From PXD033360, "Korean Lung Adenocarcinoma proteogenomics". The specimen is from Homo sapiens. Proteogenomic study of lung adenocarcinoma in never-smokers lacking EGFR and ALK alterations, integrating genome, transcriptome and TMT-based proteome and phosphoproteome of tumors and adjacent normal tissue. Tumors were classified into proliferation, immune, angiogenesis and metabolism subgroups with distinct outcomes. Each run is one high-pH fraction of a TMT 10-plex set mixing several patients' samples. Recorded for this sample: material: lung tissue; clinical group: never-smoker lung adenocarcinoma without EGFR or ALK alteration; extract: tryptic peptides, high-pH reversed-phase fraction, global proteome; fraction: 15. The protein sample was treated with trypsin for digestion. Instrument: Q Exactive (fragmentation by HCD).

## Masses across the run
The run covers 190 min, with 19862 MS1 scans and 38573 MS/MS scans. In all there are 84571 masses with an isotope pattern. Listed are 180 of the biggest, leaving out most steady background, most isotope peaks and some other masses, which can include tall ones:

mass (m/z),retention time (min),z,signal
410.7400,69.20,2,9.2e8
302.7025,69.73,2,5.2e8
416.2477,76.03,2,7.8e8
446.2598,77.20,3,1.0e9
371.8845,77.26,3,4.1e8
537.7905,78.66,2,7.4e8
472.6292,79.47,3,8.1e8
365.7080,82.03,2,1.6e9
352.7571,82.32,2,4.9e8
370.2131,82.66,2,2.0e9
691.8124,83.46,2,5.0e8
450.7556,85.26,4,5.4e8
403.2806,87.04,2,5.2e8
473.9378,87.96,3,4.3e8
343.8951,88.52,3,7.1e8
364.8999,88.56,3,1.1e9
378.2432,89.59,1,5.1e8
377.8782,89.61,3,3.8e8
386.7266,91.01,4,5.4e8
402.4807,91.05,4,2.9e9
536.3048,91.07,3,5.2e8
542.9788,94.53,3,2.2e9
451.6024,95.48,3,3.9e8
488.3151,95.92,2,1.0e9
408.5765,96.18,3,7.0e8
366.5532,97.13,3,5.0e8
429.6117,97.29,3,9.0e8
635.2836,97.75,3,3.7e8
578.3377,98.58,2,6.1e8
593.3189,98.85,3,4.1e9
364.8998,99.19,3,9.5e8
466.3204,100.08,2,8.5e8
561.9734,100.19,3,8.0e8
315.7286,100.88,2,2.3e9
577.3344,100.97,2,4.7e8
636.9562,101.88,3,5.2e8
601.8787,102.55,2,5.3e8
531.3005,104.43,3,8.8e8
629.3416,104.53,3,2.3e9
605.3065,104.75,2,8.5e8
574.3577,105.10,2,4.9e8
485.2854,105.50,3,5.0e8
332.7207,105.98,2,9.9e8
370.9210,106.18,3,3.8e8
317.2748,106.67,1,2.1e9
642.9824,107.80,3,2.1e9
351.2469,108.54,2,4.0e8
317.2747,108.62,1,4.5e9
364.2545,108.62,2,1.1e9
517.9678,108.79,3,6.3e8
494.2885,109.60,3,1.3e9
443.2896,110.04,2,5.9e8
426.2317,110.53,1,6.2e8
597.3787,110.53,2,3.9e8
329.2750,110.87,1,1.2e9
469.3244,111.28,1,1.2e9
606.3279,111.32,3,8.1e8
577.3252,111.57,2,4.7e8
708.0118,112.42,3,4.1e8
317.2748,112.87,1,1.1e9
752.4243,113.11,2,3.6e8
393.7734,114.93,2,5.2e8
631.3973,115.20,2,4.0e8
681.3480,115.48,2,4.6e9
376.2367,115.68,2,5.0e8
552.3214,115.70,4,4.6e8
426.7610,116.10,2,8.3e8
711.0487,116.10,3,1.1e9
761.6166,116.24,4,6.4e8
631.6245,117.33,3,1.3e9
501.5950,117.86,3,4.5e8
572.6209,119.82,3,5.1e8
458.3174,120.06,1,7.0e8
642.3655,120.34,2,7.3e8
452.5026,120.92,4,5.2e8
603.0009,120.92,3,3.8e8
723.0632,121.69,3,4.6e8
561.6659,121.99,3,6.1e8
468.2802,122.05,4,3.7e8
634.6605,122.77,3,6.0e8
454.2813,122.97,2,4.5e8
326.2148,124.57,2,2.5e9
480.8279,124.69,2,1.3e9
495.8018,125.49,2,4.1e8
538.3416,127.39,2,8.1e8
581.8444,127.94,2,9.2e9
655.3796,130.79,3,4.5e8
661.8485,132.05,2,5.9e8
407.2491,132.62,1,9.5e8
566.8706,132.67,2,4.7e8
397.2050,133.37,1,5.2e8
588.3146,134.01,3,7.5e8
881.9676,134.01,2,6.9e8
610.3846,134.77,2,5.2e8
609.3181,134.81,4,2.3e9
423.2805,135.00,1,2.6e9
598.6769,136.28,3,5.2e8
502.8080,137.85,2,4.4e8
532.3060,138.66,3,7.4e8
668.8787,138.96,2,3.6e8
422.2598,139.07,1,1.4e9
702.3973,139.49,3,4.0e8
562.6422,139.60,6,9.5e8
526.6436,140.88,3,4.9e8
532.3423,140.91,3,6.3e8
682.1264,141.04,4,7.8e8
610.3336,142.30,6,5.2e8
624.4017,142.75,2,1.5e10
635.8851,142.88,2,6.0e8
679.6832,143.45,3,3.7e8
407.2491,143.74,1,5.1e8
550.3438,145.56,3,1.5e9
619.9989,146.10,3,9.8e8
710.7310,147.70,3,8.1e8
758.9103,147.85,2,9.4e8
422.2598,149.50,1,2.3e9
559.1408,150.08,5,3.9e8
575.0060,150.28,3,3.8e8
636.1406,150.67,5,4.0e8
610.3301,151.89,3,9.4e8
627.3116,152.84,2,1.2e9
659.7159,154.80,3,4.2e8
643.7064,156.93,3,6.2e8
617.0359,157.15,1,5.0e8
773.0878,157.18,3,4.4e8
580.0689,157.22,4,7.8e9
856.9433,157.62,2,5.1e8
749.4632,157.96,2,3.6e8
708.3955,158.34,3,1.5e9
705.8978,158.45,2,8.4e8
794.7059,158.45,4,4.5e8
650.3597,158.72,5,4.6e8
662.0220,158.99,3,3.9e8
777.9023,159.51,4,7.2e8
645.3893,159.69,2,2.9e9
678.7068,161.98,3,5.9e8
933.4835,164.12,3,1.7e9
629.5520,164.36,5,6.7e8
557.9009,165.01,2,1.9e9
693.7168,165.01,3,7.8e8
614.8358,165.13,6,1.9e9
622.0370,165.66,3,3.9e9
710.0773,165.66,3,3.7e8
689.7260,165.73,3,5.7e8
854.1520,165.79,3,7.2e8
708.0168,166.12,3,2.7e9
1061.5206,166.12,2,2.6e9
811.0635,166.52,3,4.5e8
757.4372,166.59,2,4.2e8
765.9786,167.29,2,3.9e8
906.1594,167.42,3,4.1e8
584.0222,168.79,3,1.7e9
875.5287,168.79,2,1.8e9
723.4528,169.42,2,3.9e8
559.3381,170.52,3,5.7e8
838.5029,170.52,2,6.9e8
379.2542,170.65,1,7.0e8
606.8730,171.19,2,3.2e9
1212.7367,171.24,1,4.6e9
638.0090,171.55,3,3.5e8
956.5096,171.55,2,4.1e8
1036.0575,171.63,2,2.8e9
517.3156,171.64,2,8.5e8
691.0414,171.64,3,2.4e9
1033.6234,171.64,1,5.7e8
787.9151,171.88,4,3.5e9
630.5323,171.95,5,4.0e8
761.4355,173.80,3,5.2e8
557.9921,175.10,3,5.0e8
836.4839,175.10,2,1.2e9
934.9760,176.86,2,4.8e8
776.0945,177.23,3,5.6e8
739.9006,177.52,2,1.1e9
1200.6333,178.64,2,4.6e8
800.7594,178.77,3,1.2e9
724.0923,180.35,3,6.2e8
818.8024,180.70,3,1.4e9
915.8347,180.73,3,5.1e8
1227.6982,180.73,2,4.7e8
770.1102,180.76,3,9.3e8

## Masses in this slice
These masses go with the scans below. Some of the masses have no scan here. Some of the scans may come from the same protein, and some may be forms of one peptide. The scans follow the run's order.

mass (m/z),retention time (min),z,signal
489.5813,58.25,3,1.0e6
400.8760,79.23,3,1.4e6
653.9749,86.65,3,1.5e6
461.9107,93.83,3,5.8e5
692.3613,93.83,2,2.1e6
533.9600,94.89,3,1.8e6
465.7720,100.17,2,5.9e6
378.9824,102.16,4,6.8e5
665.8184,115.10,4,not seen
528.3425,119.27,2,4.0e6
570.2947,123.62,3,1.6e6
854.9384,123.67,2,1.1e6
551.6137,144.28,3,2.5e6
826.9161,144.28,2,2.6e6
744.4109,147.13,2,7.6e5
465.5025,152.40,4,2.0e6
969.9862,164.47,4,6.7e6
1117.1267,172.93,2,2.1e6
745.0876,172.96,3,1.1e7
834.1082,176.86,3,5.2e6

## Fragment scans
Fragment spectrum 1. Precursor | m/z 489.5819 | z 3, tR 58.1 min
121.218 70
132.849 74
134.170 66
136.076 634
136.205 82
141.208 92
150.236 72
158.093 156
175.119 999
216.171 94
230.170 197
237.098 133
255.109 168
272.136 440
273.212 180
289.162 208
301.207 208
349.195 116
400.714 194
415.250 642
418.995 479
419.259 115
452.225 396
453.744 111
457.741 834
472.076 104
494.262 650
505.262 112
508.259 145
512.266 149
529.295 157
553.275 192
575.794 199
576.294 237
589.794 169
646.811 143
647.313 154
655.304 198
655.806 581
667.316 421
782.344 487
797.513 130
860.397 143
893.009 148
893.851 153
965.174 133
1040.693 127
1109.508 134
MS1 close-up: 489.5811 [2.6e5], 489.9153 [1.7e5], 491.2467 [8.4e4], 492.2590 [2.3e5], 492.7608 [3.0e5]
Likeliest peptide: (+229.16)-ANNRDNTYNR [very strong, 99%]
Source protein: Fibrinogen alpha chain (FGA, P02671)
Fragment matches:
  175.119 y1 +R
  289.162 y2 +N
  452.225 y3 +Y
  553.275 y4 +T
  667.316 y5 +N
  782.344 y6 +D
  301.207 b1 +(+229.16)-A
  415.250 b2 +N
  529.295 b3 +N
  400.714 b5 2+ +RD
  457.741 b6 2+ +N
  508.259 b7 2+ +T
  589.794 b8 2+ +Y
  646.811 b9 2+ +N
  158.093 y1-NH3
  272.136 y2-NH3
  512.266 b3-NH3
  273.212 a1
  136.076 imm(Y)
  230.170 whole tag
  647.313 b9 2+ isotope

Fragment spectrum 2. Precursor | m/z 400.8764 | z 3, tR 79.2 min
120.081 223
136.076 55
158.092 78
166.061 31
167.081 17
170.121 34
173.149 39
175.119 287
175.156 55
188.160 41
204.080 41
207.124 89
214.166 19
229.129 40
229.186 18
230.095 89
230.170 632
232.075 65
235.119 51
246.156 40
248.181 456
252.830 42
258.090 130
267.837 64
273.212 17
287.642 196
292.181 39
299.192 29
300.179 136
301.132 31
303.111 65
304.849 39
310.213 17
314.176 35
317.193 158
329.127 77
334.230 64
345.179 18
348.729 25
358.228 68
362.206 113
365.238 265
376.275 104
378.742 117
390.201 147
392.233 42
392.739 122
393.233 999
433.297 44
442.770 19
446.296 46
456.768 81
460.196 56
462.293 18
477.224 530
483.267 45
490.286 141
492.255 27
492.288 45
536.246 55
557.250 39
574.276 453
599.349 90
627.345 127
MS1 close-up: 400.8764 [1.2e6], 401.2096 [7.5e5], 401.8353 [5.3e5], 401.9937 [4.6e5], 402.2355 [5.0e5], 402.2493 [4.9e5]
Likeliest peptide: (+229.16)-YPHPC(+57.02)AAR [very strong, 99%]
Source protein: Isoform Gamma of Paxillin (PXN, P49023-3)
Fragment matches:
  175.119 y1 +R
  246.156 y2 +A
  317.193 y3 +A
  477.224 y4 +C(+57.02)
  574.276 y5 +P
  287.642 y5 2+
  393.233 b1 +(+229.16)-Y
  490.286 b2 +P
  627.345 b3 +H
  314.176 b3 2+
  158.092 y1-NH3
  229.129 y2-NH3
  460.196 y4-NH3
  557.250 y5-NH3
  365.238 a1
  462.293 a2
  599.349 a3
  204.080 C(+57.02)A-CO internal
  207.124 PH-CO internal
  230.095 PC(+57.02)-CO internal
  232.075 C(+57.02)A internal
  235.119 PH internal
  258.090 PC(+57.02) internal
  303.111 C(+57.02)AA internal
  329.127 PC(+57.02)A internal
  136.076 imm(Y)
  230.170 whole tag

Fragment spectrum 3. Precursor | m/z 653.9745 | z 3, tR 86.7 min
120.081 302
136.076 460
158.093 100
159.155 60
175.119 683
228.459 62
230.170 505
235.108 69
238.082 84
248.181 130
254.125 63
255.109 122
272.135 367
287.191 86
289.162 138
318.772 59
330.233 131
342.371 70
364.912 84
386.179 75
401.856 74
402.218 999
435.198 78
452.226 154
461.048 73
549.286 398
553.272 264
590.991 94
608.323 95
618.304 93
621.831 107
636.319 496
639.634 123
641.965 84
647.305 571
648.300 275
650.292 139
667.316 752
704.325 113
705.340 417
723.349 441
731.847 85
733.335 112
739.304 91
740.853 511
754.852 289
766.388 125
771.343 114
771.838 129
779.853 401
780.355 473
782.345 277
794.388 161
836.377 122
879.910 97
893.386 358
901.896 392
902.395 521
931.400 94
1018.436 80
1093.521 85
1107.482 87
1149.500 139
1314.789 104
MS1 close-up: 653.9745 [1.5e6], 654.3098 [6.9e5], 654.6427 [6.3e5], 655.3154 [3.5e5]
Relative to scan 1, the neutral mass is about 493.18 Da heavier. Recurring here: that scan's y1, y2, y3, y4, y5 and y6. Shifted by that mass, divided by the ion's charge: that scan's b1 to 794.388 (b6 here), b5 2+ to 647.305 (b10 2+ here), b6 2+ to 704.325 (b11 2+ here), b7 2+ to 754.852 (b12 2+ here), b8 2+ to 836.377 (b13 2+ here).
Likeliest peptide: (+229.16)-GDFSSANNRDNTYNR [very strong, 99%]
Source protein: Fibrinogen alpha chain (FGA, P02671)
Fragment matches:
  175.119 y1 +R
  289.162 y2 +N
  452.226 y3 +Y
  553.272 y4 +T
  667.316 y5 +N
  782.345 y6 +D
  779.853 y13 2+
  287.191 b1 +(+229.16)-G
  402.218 b2 +D
  549.286 b3 +F
  636.319 b4 +S
  723.349 b5 +S
  794.388 b6 +A
  647.305 b10 2+
  704.325 b11 2+ +N
  754.852 b12 2+ +T
  836.377 b13 2+ +Y
  158.093 y1-NH3
  272.135 y2-NH3
  435.198 y3-NH3
  650.292 y5-NH3
  1149.500 y9-NH3
  771.343 y13-NH3 2+
  618.304 b4-H2O
  705.340 b5-H2O
  608.323 a4
  766.388 a6
  648.300 p-NH3 3+
  235.108 FS internal
  386.179 NRD internal
  120.081 imm(F)
  136.076 imm(Y)
  230.170 whole tag
  771.838 y13-NH3 2+ isotope
  780.355 y13 2+ isotope

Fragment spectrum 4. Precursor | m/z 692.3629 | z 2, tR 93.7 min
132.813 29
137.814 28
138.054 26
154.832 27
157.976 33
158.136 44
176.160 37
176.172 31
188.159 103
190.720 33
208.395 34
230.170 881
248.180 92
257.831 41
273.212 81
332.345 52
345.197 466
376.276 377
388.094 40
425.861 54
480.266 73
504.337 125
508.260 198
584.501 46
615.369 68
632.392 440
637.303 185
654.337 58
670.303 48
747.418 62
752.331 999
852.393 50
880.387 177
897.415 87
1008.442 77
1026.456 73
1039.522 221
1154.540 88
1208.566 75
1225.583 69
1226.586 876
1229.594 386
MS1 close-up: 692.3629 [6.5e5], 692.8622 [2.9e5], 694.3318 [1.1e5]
Likeliest peptide: (+229.16)-DYEDQQK(+229.16) [very strong, 99%]
Source protein: Fibrinogen alpha chain (FGA, P02671)
Fragment matches:
  376.276 y1 +K(+229.16)
  504.337 y2 +Q
  632.392 y3 +Q
  747.418 y4 +D
  1039.522 y6 +YE
  345.197 b1 +(+229.16)-D
  508.260 b2 +Y
  637.303 b3 +E
  752.331 b4 +D
  880.387 b5 +Q
  1008.442 b6 +Q
  615.369 y3-NH3
  480.266 a2
  852.393 a5
  230.170 whole tag

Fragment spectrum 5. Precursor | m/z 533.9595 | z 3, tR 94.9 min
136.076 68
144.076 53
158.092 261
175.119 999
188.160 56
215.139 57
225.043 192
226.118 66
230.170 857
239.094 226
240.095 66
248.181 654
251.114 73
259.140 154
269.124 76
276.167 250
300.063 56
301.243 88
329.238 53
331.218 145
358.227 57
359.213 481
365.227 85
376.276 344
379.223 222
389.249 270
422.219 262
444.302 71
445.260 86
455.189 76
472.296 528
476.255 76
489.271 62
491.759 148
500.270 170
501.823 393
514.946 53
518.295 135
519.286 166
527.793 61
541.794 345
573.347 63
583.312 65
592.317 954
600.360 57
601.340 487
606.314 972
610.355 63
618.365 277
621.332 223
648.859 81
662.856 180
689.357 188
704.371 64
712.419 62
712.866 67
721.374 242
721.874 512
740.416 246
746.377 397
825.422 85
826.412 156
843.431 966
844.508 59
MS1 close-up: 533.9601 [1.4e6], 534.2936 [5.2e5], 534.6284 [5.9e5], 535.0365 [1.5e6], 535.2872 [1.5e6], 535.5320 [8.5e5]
Likeliest peptide: (+229.16)-ELERPGGNEITR [very strong, 99%]
Source protein: Fibrinogen alpha chain (FGA, P02671)
Fragment matches:
  175.119 y1 +R
  276.167 y2 +T
  389.249 y3 +I
  518.295 y4 +E
  689.357 y6 +GN
  746.377 y7 +G
  843.431 y8 +P
  422.219 y8 2+
  500.270 y9 2+ +R
  621.332 y11 2+ +LE
  359.213 b1 +(+229.16)-E
  472.296 b2 +L
  601.340 b3 +E
  379.223 b4 2+ +R
  541.794 b8 2+
  606.314 b9 2+ +E
  662.856 b10 2+ +I
  158.092 y1-NH3
  259.140 y2-NH3
  825.422 y8-H2O
  826.412 y8-NH3
  491.759 y9-NH3 2+
  740.416 b4-NH3
  476.255 b7-NH3 2+
  704.371 b11-H2O 2+
  331.218 a1
  444.302 a2
  573.347 a3
  215.139 IT internal
  455.189 PGGNE internal
  230.170 whole tag

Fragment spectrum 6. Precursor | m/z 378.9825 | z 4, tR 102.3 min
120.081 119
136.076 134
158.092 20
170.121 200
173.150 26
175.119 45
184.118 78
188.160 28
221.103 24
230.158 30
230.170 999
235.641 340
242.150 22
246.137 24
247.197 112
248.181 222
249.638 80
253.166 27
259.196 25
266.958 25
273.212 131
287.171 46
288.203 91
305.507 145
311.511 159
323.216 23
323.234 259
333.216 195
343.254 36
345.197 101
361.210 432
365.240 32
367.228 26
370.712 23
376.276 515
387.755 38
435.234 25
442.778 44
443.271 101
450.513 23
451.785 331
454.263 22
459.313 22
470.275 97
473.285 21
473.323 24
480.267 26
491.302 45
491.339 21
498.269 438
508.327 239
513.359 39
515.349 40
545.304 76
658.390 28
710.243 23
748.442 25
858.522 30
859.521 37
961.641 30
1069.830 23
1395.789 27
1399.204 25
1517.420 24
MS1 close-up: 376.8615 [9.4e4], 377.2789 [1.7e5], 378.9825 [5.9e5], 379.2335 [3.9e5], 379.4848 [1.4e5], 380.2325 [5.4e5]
Likeliest peptide: (+229.16)-MHLQEIRK(+229.16) [strong, 95%]
Source protein: DNA mismatch repair protein Msh3 (MSH3, P20585)
Fragment matches:
  376.276 y1 +K(+229.16)
  323.234 y3 2+ +IR
  387.755 y4 2+ +E
  451.785 y5 2+ +Q
  508.327 y6 2+ +L
  361.210 b1 +(+229.16)-M
  498.269 b2 +H
  249.638 b2 2+
  515.349 y2-NH3
  442.778 y5-H2O 2+
  443.271 y5-NH3 2+
  333.216 a1
  470.275 a2
  242.150 LQ internal
  230.170 whole tag

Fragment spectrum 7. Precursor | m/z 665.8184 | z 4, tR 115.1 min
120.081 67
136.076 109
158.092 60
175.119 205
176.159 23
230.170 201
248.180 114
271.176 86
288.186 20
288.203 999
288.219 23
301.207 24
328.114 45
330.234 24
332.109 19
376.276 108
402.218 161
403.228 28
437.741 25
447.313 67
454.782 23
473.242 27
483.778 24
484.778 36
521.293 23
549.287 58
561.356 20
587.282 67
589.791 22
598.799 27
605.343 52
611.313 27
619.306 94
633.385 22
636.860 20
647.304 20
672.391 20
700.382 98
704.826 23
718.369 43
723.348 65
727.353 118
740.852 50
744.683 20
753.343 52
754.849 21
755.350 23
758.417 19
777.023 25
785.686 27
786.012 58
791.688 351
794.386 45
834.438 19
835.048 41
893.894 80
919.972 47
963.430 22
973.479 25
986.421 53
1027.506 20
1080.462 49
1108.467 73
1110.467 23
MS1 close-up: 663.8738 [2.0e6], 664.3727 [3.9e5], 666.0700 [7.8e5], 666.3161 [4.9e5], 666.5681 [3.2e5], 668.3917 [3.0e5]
Compared with scan 3, the neutral mass is about 700.34 Da heavier. The peaks in common include that scan's b2, b3, b5, b6, b10 2+, b12 2+ and y1.
Likeliest peptide: (+229.16)-GDFSSANNRDNTYN(+0.98)RVSEDLR [strong, 85%]; else (+229.16)-GDFSSANNRDN(+0.98)TYNRVSEDLR [very weak, 10%]
Source protein: Fibrinogen alpha chain (FGA, P02671)
Fragment matches for the leading candidate:
  175.119 y1 +R
  288.203 y2 +L
  403.228 y3 +D
  619.306 y5 +SE
  718.369 y6 +V
  437.741 y7 2+ +R
  402.218 b2 +(+229.16)-GD
  549.287 b3 +F
  723.348 b5 +SS
  794.386 b6 +A
  589.791 b9 2+ +NNR
  647.304 b10 2+ +D
  754.849 b12 2+ +NT
  893.894 b14 2+ +YN(+0.98)
  753.343 b18 3+
  791.688 b19 3+ +D
  158.092 y1-NH3
  271.176 y2-NH3
  963.430 b15-NH3 2+
  521.293 a3
  332.109 SED internal
  120.081 imm(F)
  136.076 imm(Y)
  230.170 whole tag
  755.350 b12 2+ isotope

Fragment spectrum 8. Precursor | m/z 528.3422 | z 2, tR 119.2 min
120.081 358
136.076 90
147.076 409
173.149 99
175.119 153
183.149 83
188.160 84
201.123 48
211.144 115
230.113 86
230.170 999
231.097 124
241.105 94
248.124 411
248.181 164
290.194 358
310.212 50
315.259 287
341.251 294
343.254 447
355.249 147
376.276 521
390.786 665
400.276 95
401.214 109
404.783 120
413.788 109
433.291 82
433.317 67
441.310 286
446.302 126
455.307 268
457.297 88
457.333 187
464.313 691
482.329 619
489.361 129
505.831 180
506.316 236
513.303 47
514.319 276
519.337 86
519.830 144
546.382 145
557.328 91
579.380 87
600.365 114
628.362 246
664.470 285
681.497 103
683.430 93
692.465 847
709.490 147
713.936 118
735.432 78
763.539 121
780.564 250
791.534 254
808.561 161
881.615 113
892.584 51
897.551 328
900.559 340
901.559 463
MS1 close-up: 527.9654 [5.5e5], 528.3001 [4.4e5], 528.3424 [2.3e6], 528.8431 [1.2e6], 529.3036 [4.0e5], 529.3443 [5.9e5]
Likeliest peptide: (+229.16)-IRPLVTQ [strong, 90%]
Source protein: Fibrinogen alpha chain (FGA, P02671)
Fragment matches:
  147.076 y1 +Q
  248.124 y2 +T
  557.328 y5 +PLV
  343.254 b1 +(+229.16)-I
  709.490 b4 +RPL
  355.249 b4 2+
  808.561 b5 +V
  404.783 b5 2+
  455.307 b6 2+ +T
  230.113 y2-H2O
  231.097 y2-NH3
  482.329 b2-NH3
  579.380 b3-NH3
  692.465 b4-NH3
  791.534 b5-NH3
  892.584 b6-NH3
  446.302 b6-H2O 2+
  315.259 a1
  681.497 a4
  780.564 a5
  519.337 p-H2O 2+
  519.830 p-NH3 2+
  310.212 PLV internal
  230.170 whole tag

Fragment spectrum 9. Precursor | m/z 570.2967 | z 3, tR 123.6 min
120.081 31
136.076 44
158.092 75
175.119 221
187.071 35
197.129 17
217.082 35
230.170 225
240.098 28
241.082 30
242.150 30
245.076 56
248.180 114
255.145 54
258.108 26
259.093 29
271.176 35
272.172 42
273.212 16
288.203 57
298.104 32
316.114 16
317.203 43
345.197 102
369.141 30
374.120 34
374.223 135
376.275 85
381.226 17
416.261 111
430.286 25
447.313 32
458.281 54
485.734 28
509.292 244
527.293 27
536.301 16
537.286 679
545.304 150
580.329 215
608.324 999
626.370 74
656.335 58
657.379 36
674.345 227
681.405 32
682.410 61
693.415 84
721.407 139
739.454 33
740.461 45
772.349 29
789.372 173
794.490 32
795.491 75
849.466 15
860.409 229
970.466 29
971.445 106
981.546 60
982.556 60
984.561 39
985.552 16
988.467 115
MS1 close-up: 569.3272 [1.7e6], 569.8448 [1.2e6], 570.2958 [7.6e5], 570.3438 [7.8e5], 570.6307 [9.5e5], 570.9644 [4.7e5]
Likeliest peptide: (+229.16)-SGYAIQADEEQLR [very strong, 99%]
Source protein: Nucleoporin p54 (NUP54, Q7Z3B4)
Fragment matches:
  175.119 y1 +R
  288.203 y2 +L
  416.261 y3 +Q
  545.304 y4 +E
  674.345 y5 +E
  789.372 y6 +D
  860.409 y7 +A
  988.467 y8 +Q
  317.203 b1 +(+229.16)-S
  374.223 b2 +G
  537.286 b3 +Y
  608.324 b4 +A
  721.407 b5 +I
  849.466 b6 +Q
  158.092 y1-NH3
  271.176 y2-NH3
  527.293 y4-H2O
  656.335 y5-H2O
  772.349 y6-NH3
  970.466 y8-H2O
  971.445 y8-NH3
  485.734 y8-H2O 2+
  509.292 a3
  580.329 a4
  693.415 a5
  187.071 AD internal
  217.082 DE-CO internal
  240.098 EQ-H2O internal
  241.082 EE-H2O internal
  242.150 IQ internal
  245.076 DE internal
  258.108 EQ internal
  259.093 EE internal
  298.104 ADE-H2O internal
  316.114 ADE internal
  374.120 DEE internal
  136.076 imm(Y)
  230.170 whole tag
Apparently also in the isolation window: (+229.16)-DLPAIQPR, 2+, precursor 569.84. Ions: y2 272.172, b2 458.281, b4 626.370, y6 681.405, b5 739.454, y7 794.490

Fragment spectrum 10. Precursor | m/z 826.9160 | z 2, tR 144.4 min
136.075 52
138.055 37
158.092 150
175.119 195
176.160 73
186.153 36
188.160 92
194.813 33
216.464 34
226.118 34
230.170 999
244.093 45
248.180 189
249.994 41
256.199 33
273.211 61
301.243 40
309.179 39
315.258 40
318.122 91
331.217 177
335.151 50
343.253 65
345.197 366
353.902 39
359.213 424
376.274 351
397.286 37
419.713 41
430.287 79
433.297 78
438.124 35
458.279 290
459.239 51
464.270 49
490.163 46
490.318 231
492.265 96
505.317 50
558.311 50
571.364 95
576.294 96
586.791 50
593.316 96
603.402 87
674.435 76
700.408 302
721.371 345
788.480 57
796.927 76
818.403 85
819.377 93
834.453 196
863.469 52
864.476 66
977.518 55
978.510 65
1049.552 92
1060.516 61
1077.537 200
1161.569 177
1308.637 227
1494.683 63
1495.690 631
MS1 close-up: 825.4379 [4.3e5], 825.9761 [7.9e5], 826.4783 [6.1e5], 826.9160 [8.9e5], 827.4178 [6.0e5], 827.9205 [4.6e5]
Likeliest peptide: (+229.16)-DFTQLNELQC(+57.02)R [very strong, 99%]
Source protein: Glutathione peroxidase 2 (GPX2, P18283)
Fragment matches:
  175.119 y1 +R
  335.151 y2 +C(+57.02)
  576.294 y4 +LQ
  819.377 y6 +NE
  1060.516 y8 +QL
  1161.569 y9 +T
  1308.637 y10 +F
  345.197 b1 +(+229.16)-D
  492.265 b2 +F
  593.316 b3 +T
  721.371 b4 +Q
  834.453 b5 +L
  1077.537 b7 +NE
  158.092 y1-NH3
  318.122 y2-NH3
  464.270 a2
  1049.552 a7
  818.403 p-NH3 2+
  230.170 whole tag

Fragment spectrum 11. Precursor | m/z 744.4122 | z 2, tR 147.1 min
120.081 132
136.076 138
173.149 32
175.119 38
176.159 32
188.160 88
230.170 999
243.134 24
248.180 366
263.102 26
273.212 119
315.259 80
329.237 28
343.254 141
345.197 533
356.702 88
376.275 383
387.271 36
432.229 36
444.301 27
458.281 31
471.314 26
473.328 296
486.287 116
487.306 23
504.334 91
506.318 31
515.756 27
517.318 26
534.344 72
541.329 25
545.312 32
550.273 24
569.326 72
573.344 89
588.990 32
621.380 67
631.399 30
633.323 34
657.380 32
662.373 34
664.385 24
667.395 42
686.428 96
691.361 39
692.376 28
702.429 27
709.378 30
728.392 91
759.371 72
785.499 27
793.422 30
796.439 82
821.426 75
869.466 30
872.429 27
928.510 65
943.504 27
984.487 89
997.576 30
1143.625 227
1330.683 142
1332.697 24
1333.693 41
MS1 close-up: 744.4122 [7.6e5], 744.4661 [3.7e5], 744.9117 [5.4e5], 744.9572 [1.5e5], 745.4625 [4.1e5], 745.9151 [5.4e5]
Likeliest peptide: (+229.16)-N(+0.98)SLFEYQK(+229.16) [very strong, 99%]
Source protein: Fibrinogen alpha chain (FGA, P02671)
Fragment matches:
  376.275 y1 +K(+229.16)
  504.334 y2 +Q
  667.395 y3 +Y
  796.439 y4 +E
  943.504 y5 +F
  1143.625 y7 +SL
  345.197 b1 +(+229.16)-N(+0.98)
  432.229 b2 +S
  545.312 b3 +L
  692.376 b4 +F
  821.426 b5 +E
  984.487 b6 +Y
  487.306 y2-NH3
  517.318 a3
  664.385 a4
  120.081 imm(F)
  136.076 imm(Y)
  230.170 whole tag

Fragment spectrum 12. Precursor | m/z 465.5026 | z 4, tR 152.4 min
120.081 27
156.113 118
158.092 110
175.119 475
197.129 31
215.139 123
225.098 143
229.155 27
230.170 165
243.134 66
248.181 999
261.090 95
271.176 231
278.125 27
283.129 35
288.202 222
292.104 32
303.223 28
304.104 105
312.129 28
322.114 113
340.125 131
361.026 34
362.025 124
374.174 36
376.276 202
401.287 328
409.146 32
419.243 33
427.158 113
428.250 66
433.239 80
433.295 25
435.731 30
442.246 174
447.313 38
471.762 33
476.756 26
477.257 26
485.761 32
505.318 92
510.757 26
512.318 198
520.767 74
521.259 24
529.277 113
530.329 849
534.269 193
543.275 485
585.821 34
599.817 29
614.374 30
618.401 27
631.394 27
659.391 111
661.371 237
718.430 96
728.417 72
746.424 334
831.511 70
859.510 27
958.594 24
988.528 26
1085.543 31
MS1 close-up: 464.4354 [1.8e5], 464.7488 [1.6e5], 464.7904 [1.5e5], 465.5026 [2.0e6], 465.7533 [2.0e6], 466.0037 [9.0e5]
Likeliest peptide: (+229.16)-DSHSLTTNIMEILR [very strong, 99%]
Source protein: Fibrinogen alpha chain (FGA, P02671)
Fragment matches:
  175.119 y1 +R
  288.202 y2 +L
  401.287 y3 +I
  530.329 y4 +E
  661.371 y5 +M
  435.731 b6 2+
  1085.543 b8 +TN
  543.275 b8 2+
  599.817 b9 2+ +I
  158.092 y1-NH3
  271.176 y2-NH3
  512.318 y4-H2O
  534.269 b8-H2O 2+
  197.129 LT-H2O internal
  215.139 LT internal
  225.098 SH internal
  243.134 EI internal
  261.090 ME internal
  312.129 SHS internal
  374.174 IME internal
  230.170 whole tag

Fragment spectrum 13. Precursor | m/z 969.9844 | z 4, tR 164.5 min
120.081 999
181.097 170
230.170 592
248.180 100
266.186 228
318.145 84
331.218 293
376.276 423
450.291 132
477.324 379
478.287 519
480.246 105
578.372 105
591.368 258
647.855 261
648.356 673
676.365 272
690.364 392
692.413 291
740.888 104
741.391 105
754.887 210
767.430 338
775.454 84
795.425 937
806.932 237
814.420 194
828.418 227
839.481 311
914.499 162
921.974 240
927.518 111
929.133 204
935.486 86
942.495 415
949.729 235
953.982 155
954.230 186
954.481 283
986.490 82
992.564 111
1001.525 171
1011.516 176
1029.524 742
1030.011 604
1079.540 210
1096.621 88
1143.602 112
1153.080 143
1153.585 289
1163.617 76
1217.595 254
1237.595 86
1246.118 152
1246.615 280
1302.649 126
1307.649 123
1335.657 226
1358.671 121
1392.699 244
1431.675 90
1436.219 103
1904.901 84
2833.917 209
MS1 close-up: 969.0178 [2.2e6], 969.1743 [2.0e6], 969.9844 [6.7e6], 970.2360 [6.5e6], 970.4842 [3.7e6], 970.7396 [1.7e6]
Likeliest peptide: (+229.16)-TFP(+15.99)GFFSPM(+15.99)LGEFVSETESRGSESGIFTNTK(+229.16) [weak, 60%]; else (+229.16)-TFP(+15.99)GFFSP(+15.99)MLGEFVSETESRGSESGIFTNTK(+229.16) [very weak, 10%]
Source protein: Fibrinogen alpha chain (FGA, P02671), if the peptide is right
Fragment matches for the leading candidate:
  376.276 y1 +K(+229.16)
  477.324 y2 +T
  591.368 y3 +N
  692.413 y4 +T
  839.481 y5 +F
  1096.621 y8 +SGI
  806.932 y13 2+
  921.974 y15 2+ +TE
  986.490 y16 2+ +E
  1030.011 y17 2+ +S
  1079.540 y18 2+ +V
  1153.080 y19 2+ +F
  1217.595 y20 2+ +E
  1246.118 y21 2+ +G
  1302.649 y22 2+ +L
  331.218 b1 +(+229.16)-T
  478.287 b2 +F
  648.356 b4 +P(+15.99)G
  795.425 b5 +F
  942.495 b6 +F
  1029.524 b7 +S
  992.564 y7-NH3
  1237.595 y21-NH3 2+
  1011.516 b7-H2O
  450.291 a2
  767.430 a5
  914.499 a6
  1001.525 a7
  953.982 p-CH4SO 4+
  318.145 FP(+15.99)G internal
  120.081 imm(F)
  230.170 whole tag
  954.230 p-CH4SO 4+ isotope
  954.481 p-CH4SO 4+ 2nd isotope
  1153.585 y19 2+ isotope
  1246.615 y21 2+ isotope

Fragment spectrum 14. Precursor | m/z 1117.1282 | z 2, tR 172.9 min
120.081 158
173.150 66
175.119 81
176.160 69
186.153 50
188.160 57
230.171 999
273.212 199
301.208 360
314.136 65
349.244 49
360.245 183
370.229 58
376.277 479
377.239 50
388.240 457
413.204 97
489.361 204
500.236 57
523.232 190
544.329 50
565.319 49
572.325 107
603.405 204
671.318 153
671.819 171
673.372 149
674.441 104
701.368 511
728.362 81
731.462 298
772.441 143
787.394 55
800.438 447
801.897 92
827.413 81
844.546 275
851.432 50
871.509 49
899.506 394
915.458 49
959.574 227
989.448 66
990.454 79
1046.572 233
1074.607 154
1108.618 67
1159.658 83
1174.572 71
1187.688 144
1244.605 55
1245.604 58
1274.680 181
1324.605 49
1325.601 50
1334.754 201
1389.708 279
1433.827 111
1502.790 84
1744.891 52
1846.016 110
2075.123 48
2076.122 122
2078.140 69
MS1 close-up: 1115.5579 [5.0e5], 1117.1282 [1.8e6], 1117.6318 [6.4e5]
Likeliest peptide: (+229.16)-ASPSEVVFLDDIGANLK(+229.16) [very strong, 99%]
Source protein: Bifunctional epoxide hydrolase 2 (EPHX2, P34913)
Fragment matches:
  376.277 y1 +K(+229.16)
  489.361 y2 +L
  603.405 y3 +N
  674.441 y4 +A
  731.462 y5 +G
  844.546 y6 +I
  959.574 y7 +D
  1074.607 y8 +D
  1187.688 y9 +L
  1334.754 y10 +F
  1433.827 y11 +V
  1846.016 y15
  301.208 b1 +(+229.16)-A
  388.240 b2 +S
  572.325 b4 +PS
  701.368 b5 +E
  800.438 b6 +V
  899.506 b7 +V
  1046.572 b8 +F
  1159.658 b9 +L
  1274.680 b10 +D
  1389.708 b11 +D
  1502.790 b12 +I
  1744.891 b15 +GAN
  370.229 b2-H2O
  273.212 a1
  360.245 a2
  544.329 a4
  673.372 a5
  772.441 a6
  871.509 a7
  1108.618 p-NH3 2+
  314.136 PSE internal
  413.204 PSEV internal
  120.081 imm(F)
  230.171 whole tag

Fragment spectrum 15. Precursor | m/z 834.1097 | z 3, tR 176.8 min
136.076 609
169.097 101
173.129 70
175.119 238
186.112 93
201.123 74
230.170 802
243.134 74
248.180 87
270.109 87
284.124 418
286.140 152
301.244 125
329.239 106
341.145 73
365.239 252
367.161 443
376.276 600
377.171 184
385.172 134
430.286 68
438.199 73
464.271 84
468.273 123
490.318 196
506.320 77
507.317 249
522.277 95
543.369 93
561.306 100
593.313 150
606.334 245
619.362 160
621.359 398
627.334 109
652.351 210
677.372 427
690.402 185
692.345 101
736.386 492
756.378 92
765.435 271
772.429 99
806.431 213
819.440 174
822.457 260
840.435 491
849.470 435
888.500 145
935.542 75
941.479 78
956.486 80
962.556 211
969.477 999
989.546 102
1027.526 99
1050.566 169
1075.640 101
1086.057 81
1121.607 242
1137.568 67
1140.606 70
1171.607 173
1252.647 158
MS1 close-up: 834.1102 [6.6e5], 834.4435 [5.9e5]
Likeliest peptide: (+229.16)-TGTYIGIDAM(+15.99)LEGLEAENK(+229.16) at M+1 [very strong, 99%]
Source protein: Receptor-type tyrosine-protein phosphatase C (PTPRC, P08575)
Fragment matches:
  376.276 y1 +K(+229.16)
  490.318 y2 +N
  619.362 y3 +E
  690.402 y4 +A
  819.440 y5 +E
  989.546 y7 +GL
  652.351 b4
  765.435 b5 +I
  822.457 b6 +G
  935.542 b7 +I
  1050.566 b8 +D
  1121.607 b9 +A
  286.140 GID internal
  136.076 imm(Y)
  230.170 whole tag

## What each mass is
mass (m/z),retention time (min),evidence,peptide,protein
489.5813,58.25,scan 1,(+229.16)-ANNRDNTYNR,FGA
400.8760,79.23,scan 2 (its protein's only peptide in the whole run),(+229.16)-YPHPC(+57.02)AAR,PXN (rests on one peptide)
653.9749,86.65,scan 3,(+229.16)-GDFSSANNRDNTYNR,FGA
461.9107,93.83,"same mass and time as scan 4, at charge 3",(+229.16)-DYEDQQK(+229.16),FGA
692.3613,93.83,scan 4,(+229.16)-DYEDQQK(+229.16),FGA
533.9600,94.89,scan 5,(+229.16)-ELERPGGNEITR,FGA
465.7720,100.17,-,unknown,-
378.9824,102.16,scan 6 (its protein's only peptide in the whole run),(+229.16)-MHLQEIRK(+229.16),MSH3 (rests on one peptide)
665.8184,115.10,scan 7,(+229.16)-GDFSSANNRDNTYN(+0.98)RVSEDLR (site uncertain),FGA
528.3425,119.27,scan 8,(+229.16)-IRPLVTQ,FGA
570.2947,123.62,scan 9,(+229.16)-SGYAIQADEEQLR,NUP54
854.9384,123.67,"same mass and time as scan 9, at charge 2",(+229.16)-SGYAIQADEEQLR,NUP54
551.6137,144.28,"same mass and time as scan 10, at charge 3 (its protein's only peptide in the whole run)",(+229.16)-DFTQLNELQC(+57.02)R,GPX2 (rests on one peptide)
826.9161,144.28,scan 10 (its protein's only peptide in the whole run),(+229.16)-DFTQLNELQC(+57.02)R,GPX2 (rests on one peptide)
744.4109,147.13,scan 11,(+229.16)-N(+0.98)SLFEYQK(+229.16),FGA
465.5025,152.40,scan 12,(+229.16)-DSHSLTTNIMEILR,FGA
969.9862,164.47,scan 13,(+229.16)-TFP(+15.99)GFFSPM(+15.99)LGEFVSETESRGSESGIFTNTK(+229.16) (uncertain),"FGA, if the peptide is right"
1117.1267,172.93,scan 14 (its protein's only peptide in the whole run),(+229.16)-ASPSEVVFLDDIGANLK(+229.16),EPHX2 (rests on one peptide)
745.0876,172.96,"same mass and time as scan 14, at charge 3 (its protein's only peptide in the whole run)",(+229.16)-ASPSEVVFLDDIGANLK(+229.16),EPHX2 (rests on one peptide)
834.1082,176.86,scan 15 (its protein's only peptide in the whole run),(+229.16)-TGTYIGIDAM(+15.99)LEGLEAENK(+229.16) at M+1,PTPRC (rests on one peptide)

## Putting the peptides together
- Scans 1, 3, 4, 5, 7, 8, 11 and 12: 8 peptides of Fibrinogen alpha chain (FGA, P02671). These scans cover residues 90-97, 101-135, 196-202, 260-271 and 860-866 of its 866 residues. Scan 13 may belong here too.